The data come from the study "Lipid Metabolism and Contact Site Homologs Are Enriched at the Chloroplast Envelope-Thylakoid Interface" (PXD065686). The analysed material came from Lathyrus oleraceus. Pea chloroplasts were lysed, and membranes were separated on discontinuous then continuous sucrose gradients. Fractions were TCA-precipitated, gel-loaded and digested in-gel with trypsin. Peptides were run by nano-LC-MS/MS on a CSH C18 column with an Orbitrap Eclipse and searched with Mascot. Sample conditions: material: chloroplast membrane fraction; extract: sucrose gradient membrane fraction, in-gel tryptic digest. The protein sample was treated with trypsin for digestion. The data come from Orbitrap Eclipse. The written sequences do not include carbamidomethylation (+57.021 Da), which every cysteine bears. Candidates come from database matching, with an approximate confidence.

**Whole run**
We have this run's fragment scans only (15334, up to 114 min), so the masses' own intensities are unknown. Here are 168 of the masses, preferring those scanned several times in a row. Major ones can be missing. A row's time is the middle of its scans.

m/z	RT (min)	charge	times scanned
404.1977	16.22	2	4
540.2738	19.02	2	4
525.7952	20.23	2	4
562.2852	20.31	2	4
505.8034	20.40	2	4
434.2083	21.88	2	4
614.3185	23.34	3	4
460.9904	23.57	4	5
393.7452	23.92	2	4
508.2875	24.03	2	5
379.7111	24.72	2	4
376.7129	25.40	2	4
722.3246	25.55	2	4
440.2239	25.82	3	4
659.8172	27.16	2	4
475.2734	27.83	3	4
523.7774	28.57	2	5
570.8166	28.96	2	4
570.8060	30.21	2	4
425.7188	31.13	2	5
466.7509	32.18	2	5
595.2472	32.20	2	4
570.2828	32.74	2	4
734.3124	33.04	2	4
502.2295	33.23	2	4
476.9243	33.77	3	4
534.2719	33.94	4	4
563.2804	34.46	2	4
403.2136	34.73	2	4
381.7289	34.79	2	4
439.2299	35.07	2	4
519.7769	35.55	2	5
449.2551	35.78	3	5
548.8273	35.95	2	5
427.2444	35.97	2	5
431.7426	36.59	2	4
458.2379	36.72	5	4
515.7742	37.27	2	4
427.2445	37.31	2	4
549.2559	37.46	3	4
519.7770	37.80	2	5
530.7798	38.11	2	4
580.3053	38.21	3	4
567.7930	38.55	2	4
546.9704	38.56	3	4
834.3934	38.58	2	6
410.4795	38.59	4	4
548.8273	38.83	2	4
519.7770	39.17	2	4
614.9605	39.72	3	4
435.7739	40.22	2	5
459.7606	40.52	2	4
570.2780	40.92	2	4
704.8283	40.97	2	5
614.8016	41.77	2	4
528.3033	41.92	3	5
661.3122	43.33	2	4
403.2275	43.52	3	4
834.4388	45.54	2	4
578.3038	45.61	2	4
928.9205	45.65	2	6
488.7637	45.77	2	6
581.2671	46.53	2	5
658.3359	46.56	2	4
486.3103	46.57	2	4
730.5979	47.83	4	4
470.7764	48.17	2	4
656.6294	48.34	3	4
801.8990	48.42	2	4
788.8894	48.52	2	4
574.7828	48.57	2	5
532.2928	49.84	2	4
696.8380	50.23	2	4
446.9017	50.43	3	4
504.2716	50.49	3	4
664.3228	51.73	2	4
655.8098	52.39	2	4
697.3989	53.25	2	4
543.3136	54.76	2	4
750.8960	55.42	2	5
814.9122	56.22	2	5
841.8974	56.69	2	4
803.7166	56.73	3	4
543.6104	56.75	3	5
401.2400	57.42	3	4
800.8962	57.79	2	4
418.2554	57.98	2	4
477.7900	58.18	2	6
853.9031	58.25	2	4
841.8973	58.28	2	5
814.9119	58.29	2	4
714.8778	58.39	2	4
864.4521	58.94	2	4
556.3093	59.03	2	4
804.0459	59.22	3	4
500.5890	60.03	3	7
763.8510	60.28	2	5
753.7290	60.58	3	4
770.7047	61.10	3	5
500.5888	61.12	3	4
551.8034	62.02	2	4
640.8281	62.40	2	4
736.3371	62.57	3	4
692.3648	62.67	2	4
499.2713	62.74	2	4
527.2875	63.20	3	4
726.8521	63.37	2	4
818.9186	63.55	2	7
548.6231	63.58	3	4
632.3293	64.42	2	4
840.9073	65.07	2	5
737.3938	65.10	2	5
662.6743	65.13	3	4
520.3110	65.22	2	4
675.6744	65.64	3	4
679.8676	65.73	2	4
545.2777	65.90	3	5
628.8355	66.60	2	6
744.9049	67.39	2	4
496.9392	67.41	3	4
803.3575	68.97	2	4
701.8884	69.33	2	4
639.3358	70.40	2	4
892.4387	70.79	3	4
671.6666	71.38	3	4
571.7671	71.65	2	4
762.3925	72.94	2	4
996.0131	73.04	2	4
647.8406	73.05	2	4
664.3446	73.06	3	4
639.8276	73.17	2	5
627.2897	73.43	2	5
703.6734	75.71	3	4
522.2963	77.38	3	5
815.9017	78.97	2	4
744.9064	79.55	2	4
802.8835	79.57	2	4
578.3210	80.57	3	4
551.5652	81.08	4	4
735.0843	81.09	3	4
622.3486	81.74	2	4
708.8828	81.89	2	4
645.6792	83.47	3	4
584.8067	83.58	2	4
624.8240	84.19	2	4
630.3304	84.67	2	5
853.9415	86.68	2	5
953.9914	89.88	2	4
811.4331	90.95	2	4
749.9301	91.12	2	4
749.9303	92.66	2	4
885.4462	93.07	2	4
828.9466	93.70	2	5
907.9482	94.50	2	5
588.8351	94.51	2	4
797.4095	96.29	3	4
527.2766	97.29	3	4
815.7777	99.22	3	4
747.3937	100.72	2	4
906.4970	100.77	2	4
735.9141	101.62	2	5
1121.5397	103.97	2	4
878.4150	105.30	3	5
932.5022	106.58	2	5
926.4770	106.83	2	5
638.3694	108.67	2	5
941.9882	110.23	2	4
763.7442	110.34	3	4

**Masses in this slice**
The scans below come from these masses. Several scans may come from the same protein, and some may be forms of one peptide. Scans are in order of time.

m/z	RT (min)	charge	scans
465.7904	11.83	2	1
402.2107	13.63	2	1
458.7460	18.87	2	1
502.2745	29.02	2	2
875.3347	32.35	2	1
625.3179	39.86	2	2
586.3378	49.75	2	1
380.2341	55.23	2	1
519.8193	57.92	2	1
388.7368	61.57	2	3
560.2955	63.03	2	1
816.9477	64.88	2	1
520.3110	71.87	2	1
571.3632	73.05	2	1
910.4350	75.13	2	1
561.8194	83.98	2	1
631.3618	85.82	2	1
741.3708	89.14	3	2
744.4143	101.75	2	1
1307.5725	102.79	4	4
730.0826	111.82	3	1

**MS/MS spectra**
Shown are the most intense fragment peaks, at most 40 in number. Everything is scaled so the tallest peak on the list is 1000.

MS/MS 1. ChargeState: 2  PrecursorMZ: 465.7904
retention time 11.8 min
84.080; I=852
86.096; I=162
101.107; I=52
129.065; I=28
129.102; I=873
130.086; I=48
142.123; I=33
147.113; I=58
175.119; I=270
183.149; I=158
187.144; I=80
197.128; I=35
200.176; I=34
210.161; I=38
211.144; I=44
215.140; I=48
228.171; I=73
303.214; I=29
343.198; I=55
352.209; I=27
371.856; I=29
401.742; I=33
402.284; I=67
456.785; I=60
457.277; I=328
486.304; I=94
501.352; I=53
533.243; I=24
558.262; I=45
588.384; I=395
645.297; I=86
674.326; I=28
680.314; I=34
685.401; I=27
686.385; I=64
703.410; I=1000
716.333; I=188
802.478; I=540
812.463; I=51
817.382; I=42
Suggested sequence: KVDSVVKR
Estimated probability: 0.99
From: Small ribosomal subunit protein bS20c (KIW84_044232, A0A9D5AVR1)
Peak annotations:
- 84.08: imm(K-17)
- 101.11: a1
- 175.12: y1
- 200.18: a2
- 210.16: b2-18
- 211.14: b2-17
- 228.17: b2
- 303.21: y2
- 343.20: b3
- 352.21: y6^2+
- 401.74: y7^2+
- 402.28: y3
- 456.79: precursor-18^2+
- 457.28: precursor-17^2+
- 501.35: y4
- 588.38: y5
- 685.40: y6-18
- 686.39: y6-17
- 703.41: y6
- 802.48: y7

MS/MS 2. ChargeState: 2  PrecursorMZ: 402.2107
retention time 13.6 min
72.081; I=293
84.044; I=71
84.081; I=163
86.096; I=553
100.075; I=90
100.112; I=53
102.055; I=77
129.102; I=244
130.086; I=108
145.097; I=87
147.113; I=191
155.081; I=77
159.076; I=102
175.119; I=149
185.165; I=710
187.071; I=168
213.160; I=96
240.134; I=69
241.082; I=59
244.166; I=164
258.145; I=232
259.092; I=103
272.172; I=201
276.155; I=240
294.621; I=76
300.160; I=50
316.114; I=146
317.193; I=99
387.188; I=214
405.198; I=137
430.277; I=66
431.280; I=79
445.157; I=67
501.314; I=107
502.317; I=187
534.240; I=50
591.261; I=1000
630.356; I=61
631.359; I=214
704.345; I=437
Suggested sequence: VLGEEEK
Estimated probability: 0.99
From: F1F0-ATPase inhibitor protein (KIW84_074404, A0A9D4ZWU1)
Peak annotations:
- 72.08: imm(V)
- 84.04: imm(E-18)
- 84.08: imm(K-17)
- 86.10: imm(L/I)
- 102.06: imm(E)
- 129.10: y1-18
- 130.09: y1-17
- 147.11: y1
- 159.08: GE-28 internal
- 185.17: a2
- 187.07: GE internal
- 213.16: b2
- 241.08: EE-18 internal
- 258.15: y2-18
- 259.09: EE internal
- 276.16: y2
- 316.11: GEE internal
- 387.19: y3-18
- 405.20: y3
- 445.16: GEEE internal
- 534.24: y4
- 591.26: y5
- 704.35: y6
Likely interfering peptide: ATEAIAAR [z=2] - y1 175.12, y3 317.19, y4 430.28, y5 501.31, y6 630.36

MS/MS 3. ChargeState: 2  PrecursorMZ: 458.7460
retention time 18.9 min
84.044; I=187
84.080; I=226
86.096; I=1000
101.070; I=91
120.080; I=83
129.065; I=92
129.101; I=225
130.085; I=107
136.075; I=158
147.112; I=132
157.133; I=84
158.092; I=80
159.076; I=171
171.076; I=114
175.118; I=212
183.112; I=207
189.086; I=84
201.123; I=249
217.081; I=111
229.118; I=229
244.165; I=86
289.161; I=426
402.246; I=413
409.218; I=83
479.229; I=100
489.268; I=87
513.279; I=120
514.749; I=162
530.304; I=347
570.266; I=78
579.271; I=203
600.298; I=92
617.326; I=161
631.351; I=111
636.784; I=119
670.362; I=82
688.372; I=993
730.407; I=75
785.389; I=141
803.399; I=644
Suggested sequence: LN[Deamidated]GTQIGGR
Estimated probability: 0.99
From: Small ribosomal subunit protein cS22 (KIW84_055717, A0A9D4WWD3)
Peak annotations:
- 84.04: imm(Q-17)
- 86.10: imm(L/I)
- 101.07: imm(Q)
- 158.09: y1-17
- 159.08: GT internal
- 175.12: y1
- 201.12: a2
- 229.12: b2
- 289.16: y3
- 402.25: y4
- 513.28: y5-17
- 530.30: y5
- 631.35: y6
- 670.36: y7-18
- 688.37: y7
- 785.39: y8-18
- 803.40: y8

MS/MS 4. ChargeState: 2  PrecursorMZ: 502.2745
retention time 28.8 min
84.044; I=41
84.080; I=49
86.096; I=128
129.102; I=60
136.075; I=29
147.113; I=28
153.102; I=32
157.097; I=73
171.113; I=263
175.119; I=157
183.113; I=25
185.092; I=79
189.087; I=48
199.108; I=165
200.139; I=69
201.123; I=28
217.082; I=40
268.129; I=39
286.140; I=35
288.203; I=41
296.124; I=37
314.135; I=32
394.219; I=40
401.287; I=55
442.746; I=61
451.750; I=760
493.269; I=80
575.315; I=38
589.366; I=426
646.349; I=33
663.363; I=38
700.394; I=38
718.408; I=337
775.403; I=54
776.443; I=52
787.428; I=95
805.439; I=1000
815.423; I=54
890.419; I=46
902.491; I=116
Suggested sequence: TPSESTLIR
Estimated probability: 0.99
From: Canalicular multispecific organic anion transporter 1 (KIW84_013641, A0A9D5GY39)
Peak annotations:
- 84.04: imm(E-18)
- 86.10: imm(L/I)
- 157.10: PS-28 internal
- 171.11: a2
- 175.12: y1
- 185.09: PS internal
- 189.09: ST internal
- 199.11: b2
- 217.08: SE internal
- 268.13: b3-18
- 286.14: b3
- 288.20: y2
- 296.12: PSE-18 internal
- 314.14: PSE internal
- 394.22: y7-18^2+
- 401.29: y3
- 442.75: y8-18^2+
- 451.75: y8^2+
- 493.27: precursor-18^2+
- 589.37: y5
- 700.39: y6-18
- 718.41: y6
- 787.43: y7-18
- 805.44: y7
- 902.49: y8

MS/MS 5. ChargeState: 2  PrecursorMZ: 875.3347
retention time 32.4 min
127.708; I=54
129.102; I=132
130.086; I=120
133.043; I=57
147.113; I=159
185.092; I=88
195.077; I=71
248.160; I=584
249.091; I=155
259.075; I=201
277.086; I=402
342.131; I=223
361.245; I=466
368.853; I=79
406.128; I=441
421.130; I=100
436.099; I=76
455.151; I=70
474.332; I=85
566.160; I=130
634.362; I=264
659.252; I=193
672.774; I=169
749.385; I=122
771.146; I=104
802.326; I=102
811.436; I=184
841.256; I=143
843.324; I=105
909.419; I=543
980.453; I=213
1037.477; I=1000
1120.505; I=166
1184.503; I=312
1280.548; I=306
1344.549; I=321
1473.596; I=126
Suggested sequence: M[Oxidation]EECM[Oxidation]GACDCIITK
Estimated probability: 0.99
From: monogalactosyldiacylglycerol synthase (KIW84_060695, A0A9D4W2X5)
Peak annotations:
- 129.10: y1-18
- 130.09: y1-17
- 133.04: imm(C(cam))
- 147.11: y1
- 248.16: y2
- 249.09: a2
- 259.08: b2-18
- 277.09: b2
- 342.13: b3-64
- 361.25: y3
- 406.13: b3
- 436.10: CDC internal
- 474.33: y4
- 566.16: b4
- 634.36: y5
- 672.77: y11^2+
- 749.39: y6
- 841.26: b7
- 909.42: y7
- 980.45: y8
- 1037.48: y9
- 1184.50: y10
- 1280.55: y11-64
- 1344.55: y11
- 1473.60: y12

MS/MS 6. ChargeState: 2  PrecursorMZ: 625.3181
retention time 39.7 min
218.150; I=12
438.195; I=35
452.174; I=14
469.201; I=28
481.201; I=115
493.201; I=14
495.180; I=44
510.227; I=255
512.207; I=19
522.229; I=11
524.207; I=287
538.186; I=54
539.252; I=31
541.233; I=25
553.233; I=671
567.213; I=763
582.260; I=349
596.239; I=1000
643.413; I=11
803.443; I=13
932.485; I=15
Suggested sequence: LGM[Oxidation]ECGVGVIAK
Estimated probability: 0.90
From: Protein RETICULATA-RELATED 4 (KIW84_073881, A0A9D4VSL0)
Peak annotations:
- 218.15: y2
- 643.41: y7
- 803.44: y8
- 932.49: y9

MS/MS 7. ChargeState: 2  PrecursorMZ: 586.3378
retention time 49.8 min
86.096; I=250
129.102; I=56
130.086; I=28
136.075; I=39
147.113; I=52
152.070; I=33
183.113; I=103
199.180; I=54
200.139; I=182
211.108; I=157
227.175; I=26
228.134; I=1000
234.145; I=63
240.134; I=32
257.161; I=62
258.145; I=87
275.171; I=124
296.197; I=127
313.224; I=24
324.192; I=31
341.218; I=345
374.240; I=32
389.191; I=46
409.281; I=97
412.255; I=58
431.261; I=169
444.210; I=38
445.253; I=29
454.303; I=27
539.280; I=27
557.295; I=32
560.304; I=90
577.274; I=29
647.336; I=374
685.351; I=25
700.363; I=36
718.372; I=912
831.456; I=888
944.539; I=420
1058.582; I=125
Suggested sequence: INILASEGVQK
Estimated probability: 0.99
From: Protease Do-like 8 (KIW84_011892, A0A9D5BG97)
Peak annotations:
- 86.10: imm(L/I)
- 129.10: y1-18
- 130.09: y1-17
- 147.11: y1
- 199.18: IL-28 internal
- 200.14: a2
- 211.11: b2-17
- 227.18: IL internal
- 228.13: b2
- 257.16: y2-18
- 258.15: y2-17
- 275.17: y2
- 313.22: a3
- 324.19: b3-17
- 341.22: b3
- 374.24: y3
- 412.26: NILA internal
- 431.26: y4
- 454.30: b4
- 560.30: y5
- 647.34: y6
- 700.36: y7-18
- 718.37: y7
- 831.46: y8
- 944.54: y9
- 1058.58: y10

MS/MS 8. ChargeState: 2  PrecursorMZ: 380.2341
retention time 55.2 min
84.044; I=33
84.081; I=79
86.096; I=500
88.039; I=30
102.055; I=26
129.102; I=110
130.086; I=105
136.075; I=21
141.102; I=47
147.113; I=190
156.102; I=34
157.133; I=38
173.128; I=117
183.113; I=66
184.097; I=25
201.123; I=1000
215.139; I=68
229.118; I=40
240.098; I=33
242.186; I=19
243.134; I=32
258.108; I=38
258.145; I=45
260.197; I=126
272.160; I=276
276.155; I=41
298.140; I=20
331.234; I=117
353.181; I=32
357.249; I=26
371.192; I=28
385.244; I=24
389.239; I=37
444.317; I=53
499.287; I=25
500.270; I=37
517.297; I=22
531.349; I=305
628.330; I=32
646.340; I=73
Suggested sequence: DLSLAIK
Estimated probability: 0.99
From: Canalicular multispecific organic anion transporter 1 (KIW84_013641, A0A9D5GY39)
Peak annotations:
- 84.08: imm(K-17)
- 86.10: imm(L/I)
- 88.04: a1
- 129.10: y1-18
- 130.09: y1-17
- 147.11: y1
- 201.12: a2
- 229.12: b2
- 242.19: y2-18
- 260.20: y2
- 272.16: SLA internal
- 298.14: b3-18
- 331.23: y3
- 385.24: LSLA internal
- 444.32: y4
- 500.27: b5
- 531.35: y5

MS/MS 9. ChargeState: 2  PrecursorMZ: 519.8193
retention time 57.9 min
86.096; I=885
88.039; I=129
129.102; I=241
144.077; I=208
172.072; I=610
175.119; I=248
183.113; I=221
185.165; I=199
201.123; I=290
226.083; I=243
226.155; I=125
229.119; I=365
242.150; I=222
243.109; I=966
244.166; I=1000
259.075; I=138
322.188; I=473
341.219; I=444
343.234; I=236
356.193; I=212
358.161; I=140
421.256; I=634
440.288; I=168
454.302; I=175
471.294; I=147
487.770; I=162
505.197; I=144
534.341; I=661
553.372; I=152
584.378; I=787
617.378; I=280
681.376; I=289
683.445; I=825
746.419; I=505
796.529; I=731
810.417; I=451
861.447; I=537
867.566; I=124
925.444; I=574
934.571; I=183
Suggested sequence: NGALVLQVPK
Estimated probability: 0.99
From: Protease Do-like 8 (KIW84_011892, A0A9D5BG97)
Peak annotations:
- 86.10: imm(L/I)
- 129.10: y1-18
- 144.08: a2
- 172.07: b2
- 226.08: b3-17
- 226.16: y2-18
- 242.15: LQ internal
- 243.11: b3
- 244.17: y2
- 341.22: VLQ internal
- 343.23: y3
- 356.19: b4
- 440.29: VLQV internal
- 454.30: LVLQ internal
- 471.29: y4
- 584.38: y5
- 683.45: y6
- 796.53: y7
- 867.57: y8
Likely interfering peptide: LDEM[Oxidation]IVFR [z=2] - y1 175.12, b2 229.12, y2 322.19, b3 358.16, y3 421.26, b4 505.20, y4 534.34, y5 681.38, y6 810.42, y7 925.44

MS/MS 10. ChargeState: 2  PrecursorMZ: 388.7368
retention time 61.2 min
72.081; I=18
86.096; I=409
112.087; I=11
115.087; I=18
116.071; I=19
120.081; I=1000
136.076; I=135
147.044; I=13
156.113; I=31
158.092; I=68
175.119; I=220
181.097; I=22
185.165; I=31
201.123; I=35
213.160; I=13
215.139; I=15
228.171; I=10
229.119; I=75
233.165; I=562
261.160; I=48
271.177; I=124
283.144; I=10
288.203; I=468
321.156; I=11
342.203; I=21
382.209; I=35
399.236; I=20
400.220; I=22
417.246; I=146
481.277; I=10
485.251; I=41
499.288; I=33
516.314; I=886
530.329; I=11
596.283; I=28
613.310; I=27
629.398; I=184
Suggested sequence: VFLGNVK
Estimated probability: 0.85
Close rivals: none of these [0.15]
From: phosphoenolpyruvate carboxylase (KIW84_022601, A0A9D4YER7)
Peak annotations:
- 72.08: imm(V)
- 86.10: imm(L/I)
- 120.08: imm(F)
- 228.17: y2-18
- 399.24: b4-18
- 400.22: y4-17
- 417.25: b4
- 530.33: y5

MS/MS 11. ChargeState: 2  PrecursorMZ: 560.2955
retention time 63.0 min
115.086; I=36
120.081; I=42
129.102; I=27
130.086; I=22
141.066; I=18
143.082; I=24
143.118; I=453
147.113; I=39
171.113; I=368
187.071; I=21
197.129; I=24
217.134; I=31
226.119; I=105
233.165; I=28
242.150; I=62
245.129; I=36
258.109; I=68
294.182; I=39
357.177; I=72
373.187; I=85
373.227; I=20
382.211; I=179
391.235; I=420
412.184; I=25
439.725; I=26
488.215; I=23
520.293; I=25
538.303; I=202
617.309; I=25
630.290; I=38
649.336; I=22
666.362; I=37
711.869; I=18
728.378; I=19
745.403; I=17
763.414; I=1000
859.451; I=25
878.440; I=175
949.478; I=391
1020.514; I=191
Suggested sequence: VAADPQFPFK
Estimated probability: 0.99
From: Protein RETICULATA-RELATED 3 (KIW84_033874, A0A9D4XWY1)
Peak annotations:
- 115.09: AA-28 internal
- 120.08: imm(F)
- 129.10: y1-18
- 130.09: y1-17
- 143.08: AA internal
- 143.12: a2
- 147.11: y1
- 171.11: b2
- 187.07: AD internal
- 217.13: FP-28 internal
- 226.12: PQ internal
- 242.15: b3
- 245.13: FP internal
- 258.11: AAD internal
- 294.18: y2
- 357.18: b4
- 373.19: PQF internal
- 373.23: y3-18
- 382.21: y6^2+
- 391.24: y3
- 412.18: ADPQ internal
- 439.73: y7^2+
- 488.22: DPQF internal
- 520.29: y4-18
- 538.30: y4
- 617.31: PQFPF internal
- 649.34: y5-17
- 666.36: y5
- 763.41: y6
- 878.44: y7
- 949.48: y8
- 1020.51: y9

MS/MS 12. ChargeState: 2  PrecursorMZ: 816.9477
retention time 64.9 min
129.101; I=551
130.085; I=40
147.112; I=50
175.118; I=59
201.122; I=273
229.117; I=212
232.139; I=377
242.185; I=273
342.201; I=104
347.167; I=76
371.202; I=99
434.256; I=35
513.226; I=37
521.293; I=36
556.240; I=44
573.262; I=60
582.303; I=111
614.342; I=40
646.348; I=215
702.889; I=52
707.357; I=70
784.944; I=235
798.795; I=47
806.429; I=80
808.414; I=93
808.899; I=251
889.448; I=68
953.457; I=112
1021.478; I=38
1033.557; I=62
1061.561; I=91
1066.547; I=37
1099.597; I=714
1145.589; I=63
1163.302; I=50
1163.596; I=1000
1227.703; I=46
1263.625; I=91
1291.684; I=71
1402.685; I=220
Suggested sequence: DILKPIM[Oxidation]VGESSSLK
Estimated probability: 0.99
From: Protease Do-like 8 (KIW84_011892, A0A9D5BG97)
Peak annotations:
- 129.10: y1-18
- 130.09: y1-17
- 147.11: y1
- 201.12: a2
- 229.12: b2
- 242.19: y2-18
- 342.20: b3
- 434.26: y4
- 521.29: y5
- 582.30: y11^2+
- 646.35: y12^2+
- 702.89: y13^2+
- 707.36: y7
- 784.94: precursor-64^2+
- 806.43: y8
- 953.46: y9
- 1066.55: y10
- 1099.60: y11-64
- 1145.59: y11-18
- 1163.60: y11
- 1291.68: y12
Likely interfering peptide: RVDELFSTIPEDGR [z=2] - y1 175.12, y2 232.14, y3 347.17, b3 371.20, y5 573.26, b9 1061.56, y11 1263.63, b12 1402.69

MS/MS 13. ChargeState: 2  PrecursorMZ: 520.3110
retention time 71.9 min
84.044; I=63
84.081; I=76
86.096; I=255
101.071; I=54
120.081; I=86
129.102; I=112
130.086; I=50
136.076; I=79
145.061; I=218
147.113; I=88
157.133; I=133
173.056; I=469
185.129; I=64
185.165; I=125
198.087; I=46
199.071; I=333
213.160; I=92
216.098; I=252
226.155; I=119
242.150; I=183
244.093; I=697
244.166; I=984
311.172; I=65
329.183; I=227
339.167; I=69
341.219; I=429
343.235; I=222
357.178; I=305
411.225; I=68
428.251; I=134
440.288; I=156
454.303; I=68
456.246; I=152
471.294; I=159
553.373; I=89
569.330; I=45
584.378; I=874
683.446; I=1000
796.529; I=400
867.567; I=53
Compared with scan 9, the neutral mass is about 0.98 Da heavier. Recurring here: that scan's y2, y3, y4, y5, y6, y7 and y8. Moved by the same mass: that scan's b2 to 173.06, b3 to 244.09, b4 to 357.18.
Suggested sequence: N[Deamidated]GALVLQVPK
Estimated probability: 0.98
From: Protease Do-like 8 (KIW84_011892, A0A9D5BG97)
Peak annotations:
- 84.04: imm(Q-17)
- 84.08: imm(K-17)
- 86.10: imm(L/I)
- 101.07: imm(Q)
- 129.10: y1-18
- 130.09: y1-17
- 145.06: a2
- 147.11: y1
- 157.13: AL-28 internal
- 173.06: b2
- 185.13: AL internal
- 185.17: LV-28 internal
- 213.16: LV internal
- 216.10: a3
- 226.16: y2-18
- 242.15: LQ internal
- 244.09: b3
- 244.17: y2
- 329.18: a4
- 339.17: b4-18
- 341.22: VLQ internal
- 343.24: y3
- 357.18: b4
- 428.25: a5
- 440.29: VLQV internal
- 454.30: LVLQ internal
- 456.25: b5
- 471.29: y4
- 569.33: b6
- 584.38: y5
- 683.45: y6
- 796.53: y7
- 867.57: y8

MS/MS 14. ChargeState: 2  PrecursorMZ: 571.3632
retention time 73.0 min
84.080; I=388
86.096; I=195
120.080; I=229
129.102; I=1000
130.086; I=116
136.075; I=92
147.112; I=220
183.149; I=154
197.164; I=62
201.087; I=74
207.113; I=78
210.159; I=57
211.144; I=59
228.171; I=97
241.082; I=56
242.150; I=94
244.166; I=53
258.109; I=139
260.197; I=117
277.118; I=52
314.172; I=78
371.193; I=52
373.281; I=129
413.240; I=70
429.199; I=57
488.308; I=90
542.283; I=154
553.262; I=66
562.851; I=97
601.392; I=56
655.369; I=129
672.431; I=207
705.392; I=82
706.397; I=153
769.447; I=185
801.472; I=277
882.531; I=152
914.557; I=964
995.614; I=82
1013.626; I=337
Suggested sequence: KVLEALDLLK
Estimated probability: 0.99
From: Small ribosomal subunit protein bS20c (KIW84_044232, A0A9D5AVR1)
Peak annotations:
- 84.08: imm(K-17)
- 86.10: imm(L/I)
- 129.10: y1-18
- 130.09: y1-17
- 147.11: y1
- 201.09: EA internal
- 210.16: b2-18
- 211.14: b2-17
- 228.17: b2
- 260.20: y2
- 314.17: LEA internal
- 373.28: y3
- 413.24: VLEA internal
- 429.20: EALD internal
- 488.31: y4
- 562.85: precursor-17^2+
- 601.39: y5
- 672.43: y6
- 769.45: b7
- 801.47: y7
- 882.53: b8
- 914.56: y8
- 995.61: b9
- 1013.63: y9

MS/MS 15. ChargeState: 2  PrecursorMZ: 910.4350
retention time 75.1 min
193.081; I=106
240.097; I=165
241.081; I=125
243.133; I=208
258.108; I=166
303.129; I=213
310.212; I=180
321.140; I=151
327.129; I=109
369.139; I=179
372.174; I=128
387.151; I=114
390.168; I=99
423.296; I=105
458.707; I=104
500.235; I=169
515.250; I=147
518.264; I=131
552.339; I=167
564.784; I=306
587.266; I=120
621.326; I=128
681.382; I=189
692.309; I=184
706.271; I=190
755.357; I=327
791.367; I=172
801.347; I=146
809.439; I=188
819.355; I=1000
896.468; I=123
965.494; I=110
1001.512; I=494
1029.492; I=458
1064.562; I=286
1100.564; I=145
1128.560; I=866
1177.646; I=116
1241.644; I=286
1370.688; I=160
Suggested sequence: GDEKM[Oxidation]ELPLVLEEQSS
Estimated probability: 0.99
From: Protease Do-like 8 (KIW84_011892, A0A9D5BG97)
Peak annotations:
- 193.08: y2
- 240.10: EQ-18 internal
- 243.13: EL internal
- 258.11: EQ internal
- 303.13: y3-18
- 310.21: PLV internal
- 321.14: y3
- 369.14: EEQ-18 internal
- 372.17: LEE internal
- 387.15: EEQ internal
- 390.17: M[Oxidation]EL internal
- 423.30: LPLV internal
- 458.71: b8^2+
- 500.24: LEEQ internal
- 515.25: b9^2+
- 518.26: KM[Oxidation]EL internal
- 552.34: PLVLE internal
- 564.78: b10^2+
- 621.33: b11^2+
- 681.38: PLVLEE internal
- 692.31: y6
- 706.27: b6
- 755.36: b7-64
- 801.35: b7-18
- 819.36: b7
- 965.49: b9-64
- 1001.51: y9
- 1029.49: b9
- 1064.56: b10-64
- 1100.56: a10
- 1128.56: b10
- 1177.65: b11-64
- 1241.64: b11
- 1370.69: b12

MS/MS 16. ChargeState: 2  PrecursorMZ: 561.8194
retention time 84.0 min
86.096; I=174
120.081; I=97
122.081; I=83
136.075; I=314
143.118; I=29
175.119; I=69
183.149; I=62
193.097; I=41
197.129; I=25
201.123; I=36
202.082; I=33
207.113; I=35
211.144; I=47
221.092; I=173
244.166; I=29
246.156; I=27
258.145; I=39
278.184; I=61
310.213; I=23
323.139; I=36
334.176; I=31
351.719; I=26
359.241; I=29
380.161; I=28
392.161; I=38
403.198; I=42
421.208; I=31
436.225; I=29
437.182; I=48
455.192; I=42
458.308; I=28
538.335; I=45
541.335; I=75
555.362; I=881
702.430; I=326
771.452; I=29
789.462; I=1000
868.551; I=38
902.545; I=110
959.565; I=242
Suggested sequence: YGISFPVLAR
Estimated probability: 0.99
From: Neuronal calcium sensor 1 (KIW84_062087, A0A9D4W5Z4)
Peak annotations:
- 86.10: imm(L/I)
- 120.08: imm(F)
- 136.08: imm(Y)
- 175.12: y1
- 193.10: a2
- 197.13: PV internal
- 201.12: IS internal
- 221.09: b2
- 246.16: y2
- 258.15: GIS internal
- 278.18: y5^2+
- 310.21: PVL internal
- 334.18: b3
- 351.72: y6^2+
- 359.24: y3
- 403.20: b4-18
- 421.21: b4
- 458.31: y4
- 538.34: y5-17
- 555.36: y5
- 702.43: y6
- 771.45: y7-18
- 789.46: y7
- 902.55: y8
- 959.57: y9

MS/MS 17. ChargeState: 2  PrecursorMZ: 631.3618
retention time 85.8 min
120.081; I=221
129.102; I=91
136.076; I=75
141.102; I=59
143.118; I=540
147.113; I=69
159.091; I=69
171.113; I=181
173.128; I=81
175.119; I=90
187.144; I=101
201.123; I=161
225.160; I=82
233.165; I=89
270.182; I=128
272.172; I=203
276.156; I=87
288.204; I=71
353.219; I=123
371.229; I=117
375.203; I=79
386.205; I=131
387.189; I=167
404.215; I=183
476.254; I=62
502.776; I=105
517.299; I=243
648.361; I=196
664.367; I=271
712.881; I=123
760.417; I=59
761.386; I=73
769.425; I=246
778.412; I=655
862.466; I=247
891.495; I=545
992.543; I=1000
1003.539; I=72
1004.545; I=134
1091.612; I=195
Suggested sequence: GLVTLNFLQEK
Estimated probability: 0.99
From: Canalicular multispecific organic anion transporter 1 (KIW84_013641, A0A9D5GY39)
Peak annotations:
- 120.08: imm(F)
- 129.10: y1-18
- 143.12: a2
- 147.11: y1
- 171.11: b2
- 173.13: VT-28 internal
- 201.12: VT internal
- 270.18: b3
- 276.16: y2
- 353.22: b4-18
- 371.23: b4
- 375.20: LNF internal
- 386.21: y3-18
- 387.19: y3-17
- 404.22: y3
- 476.25: TLNF internal
- 517.30: y4
- 664.37: y5
- 761.39: y6-17
- 778.41: y6
- 891.50: y7
- 992.54: y8
- 1091.61: y9

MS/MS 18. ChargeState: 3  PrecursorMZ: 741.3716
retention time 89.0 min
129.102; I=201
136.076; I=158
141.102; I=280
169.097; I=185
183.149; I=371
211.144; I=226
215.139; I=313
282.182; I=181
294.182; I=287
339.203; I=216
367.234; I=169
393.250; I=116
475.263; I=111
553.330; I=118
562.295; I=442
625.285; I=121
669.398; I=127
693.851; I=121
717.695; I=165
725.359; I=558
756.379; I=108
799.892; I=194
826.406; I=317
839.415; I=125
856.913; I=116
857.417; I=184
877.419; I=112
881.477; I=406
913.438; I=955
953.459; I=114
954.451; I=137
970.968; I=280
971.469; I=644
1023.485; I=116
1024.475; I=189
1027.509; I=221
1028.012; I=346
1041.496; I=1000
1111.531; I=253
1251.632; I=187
Suggested sequence: APLIDNPDFKDDPDLYVFK
Estimated probability: 0.99
From: Calreticulin (KIW84_064128, A0A9D4WAS3)
Peak annotations:
- 129.10: y1-18
- 136.08: imm(Y)
- 141.10: a2
- 169.10: b2
- 282.18: b3
- 294.18: y2
- 393.25: y3
- 669.40: y5
- 693.85: y11^2+
- 717.70: y18^3+
- 799.89: y13^2+
- 856.91: y14^2+
- 857.42: y14^2+ iso1
- 881.48: y7
- 970.97: y16^2+
- 1027.51: y17^2+
- 1028.01: y17^2+ iso1
- 1111.53: y9
Likely interfering peptide: EIGIDDITNPLQSTYSSNVR [z=3] - y4 475.26, y5 562.30, y6 725.36, b7 756.38, y7 826.41, y8 913.44, b9 971.47, y9 1041.50, y11 1251.63

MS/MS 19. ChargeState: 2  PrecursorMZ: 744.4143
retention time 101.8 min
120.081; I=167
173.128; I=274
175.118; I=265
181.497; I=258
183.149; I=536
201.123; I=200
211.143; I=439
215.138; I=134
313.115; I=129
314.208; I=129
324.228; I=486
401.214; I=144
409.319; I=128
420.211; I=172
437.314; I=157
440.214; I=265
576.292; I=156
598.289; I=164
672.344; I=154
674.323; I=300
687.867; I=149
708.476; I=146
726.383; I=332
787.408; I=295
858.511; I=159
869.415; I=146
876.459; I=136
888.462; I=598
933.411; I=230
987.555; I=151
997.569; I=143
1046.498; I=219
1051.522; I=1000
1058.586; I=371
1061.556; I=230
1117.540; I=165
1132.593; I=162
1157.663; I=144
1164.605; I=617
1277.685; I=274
Suggested sequence: LPLLYTLSWPER
Estimated probability: 0.99
From: 1-deoxy-D-xylulose-5-phosphate reductoisomerase (KIW84_046107, A0A9D4XM75)
Peak annotations:
- 173.13: LS-28 internal
- 175.12: y1
- 183.15: a2
- 201.12: LS internal
- 211.14: b2
- 215.14: TL internal
- 324.23: b3
- 401.21: y3
- 409.32: a4
- 437.31: b4
- 674.32: y5
- 687.87: y11^2+
- 787.41: y6
- 888.46: y7
- 1051.52: y8
- 1164.61: y9
- 1277.69: y10

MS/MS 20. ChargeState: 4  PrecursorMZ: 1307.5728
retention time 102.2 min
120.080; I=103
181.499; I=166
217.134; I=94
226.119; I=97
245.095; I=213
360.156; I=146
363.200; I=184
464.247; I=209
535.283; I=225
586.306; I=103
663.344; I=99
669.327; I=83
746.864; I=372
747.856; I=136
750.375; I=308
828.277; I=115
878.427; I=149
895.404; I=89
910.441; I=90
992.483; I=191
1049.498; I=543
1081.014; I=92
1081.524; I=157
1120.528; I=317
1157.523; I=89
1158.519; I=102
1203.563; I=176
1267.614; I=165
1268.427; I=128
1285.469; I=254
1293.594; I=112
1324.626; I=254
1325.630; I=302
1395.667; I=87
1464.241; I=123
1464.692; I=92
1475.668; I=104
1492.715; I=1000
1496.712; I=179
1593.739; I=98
Suggested sequence: no peptide assigned

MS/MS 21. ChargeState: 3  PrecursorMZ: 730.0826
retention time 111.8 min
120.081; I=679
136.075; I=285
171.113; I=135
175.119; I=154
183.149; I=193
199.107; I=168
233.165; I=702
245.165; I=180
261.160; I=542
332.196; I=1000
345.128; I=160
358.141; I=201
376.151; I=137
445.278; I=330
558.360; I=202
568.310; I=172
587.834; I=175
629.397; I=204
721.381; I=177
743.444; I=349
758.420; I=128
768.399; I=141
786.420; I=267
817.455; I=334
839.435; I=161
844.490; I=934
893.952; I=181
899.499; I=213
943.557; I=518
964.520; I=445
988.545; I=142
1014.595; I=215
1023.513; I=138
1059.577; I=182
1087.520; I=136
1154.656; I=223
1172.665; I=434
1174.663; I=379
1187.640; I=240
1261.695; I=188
Suggested sequence: LFAVGTGASLVGTAVTNALINAK
Estimated probability: 0.90
From: Protein RETICULATA-RELATED 4 (KIW84_073881, A0A9D4VSL0)
Peak annotations:
- 120.08: imm(F)
- 171.11: AV internal
- 233.17: a2
- 261.16: b2
- 332.20: b3
- 445.28: y4
- 558.36: y5
- 629.40: y6
- 743.44: y7
- 786.42: b9-18
- 844.49: y8
- 899.50: b10-18
- 943.56: y9
- 1014.60: y10
- 1154.66: y12-18
- 1172.67: y12

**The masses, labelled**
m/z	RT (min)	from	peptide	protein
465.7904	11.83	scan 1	KVDSVVKR	Small ribosomal subunit protein bS20c (A0A9D5AVR1)
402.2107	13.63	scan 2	VLGEEEK	F1F0-ATPase inhibitor protein (A0A9D4ZWU1)
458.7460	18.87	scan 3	LN[Deamidated]GTQIGGR	Small ribosomal subunit protein cS22 (A0A9D4WWD3)
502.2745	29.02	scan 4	TPSESTLIR	Canalicular multispecific organic anion transporter 1 (A0A9D5GY39)
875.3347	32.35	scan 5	M[Oxidation]EECM[Oxidation]GACDCIITK	monogalactosyldiacylglycerol synthase (A0A9D4W2X5)
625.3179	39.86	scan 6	LGM[Oxidation]ECGVGVIAK	Protein RETICULATA-RELATED 4 (A0A9D4VSL0)
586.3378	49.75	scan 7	INILASEGVQK	Protease Do-like 8 (A0A9D5BG97)
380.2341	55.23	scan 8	DLSLAIK	Canalicular multispecific organic anion transporter 1 (A0A9D5GY39)
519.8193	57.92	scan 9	NGALVLQVPK	Protease Do-like 8 (A0A9D5BG97)
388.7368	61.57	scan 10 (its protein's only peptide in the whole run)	VFLGNVK	phosphoenolpyruvate carboxylase (A0A9D4YER7) (rests on one peptide)
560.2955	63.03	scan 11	VAADPQFPFK	Protein RETICULATA-RELATED 3 (A0A9D4XWY1)
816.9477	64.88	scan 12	DILKPIM[Oxidation]VGESSSLK	Protease Do-like 8 (A0A9D5BG97)
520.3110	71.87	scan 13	N[Deamidated]GALVLQVPK	Protease Do-like 8 (A0A9D5BG97)
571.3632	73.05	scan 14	KVLEALDLLK	Small ribosomal subunit protein bS20c (A0A9D5AVR1)
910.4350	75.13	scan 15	GDEKM[Oxidation]ELPLVLEEQSS	Protease Do-like 8 (A0A9D5BG97)
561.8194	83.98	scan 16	YGISFPVLAR	Neuronal calcium sensor 1 (A0A9D4W5Z4)
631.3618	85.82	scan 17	GLVTLNFLQEK	Canalicular multispecific organic anion transporter 1 (A0A9D5GY39)
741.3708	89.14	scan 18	APLIDNPDFKDDPDLYVFK	Calreticulin (A0A9D4WAS3)
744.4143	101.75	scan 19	LPLLYTLSWPER	1-deoxy-D-xylulose-5-phosphate reductoisomerase (A0A9D4XM75)
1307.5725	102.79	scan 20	not assigned	-
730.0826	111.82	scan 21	LFAVGTGASLVGTAVTNALINAK	Protein RETICULATA-RELATED 4 (A0A9D4VSL0)

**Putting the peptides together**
- Scans 1 and 14: 2 peptides of Small ribosomal subunit protein bS20c (KIW84_044232, A0A9D5AVR1). These scans cover residues 67-74 and 98-107 of its 174 residues.
- Scans 4, 8 and 17: 3 peptides of Canalicular multispecific organic anion transporter 1 (KIW84_013641, A0A9D5GY39). These scans cover residues 293-303 and 482-497 of its 753 residues.
- Scans 6 and 21: 2 peptides of Protein RETICULATA-RELATED 4 (KIW84_073881, A0A9D4VSL0). These scans cover residues 171-182 and 273-295 of its 382 residues.
- Scans 7, 9, 12, 13 and 15: 4 peptides of Protease Do-like 8 (KIW84_011892, A0A9D5BG97). These scans cover residues 194-204, 229-243, 368-377 and 437-452 of its 452 residues.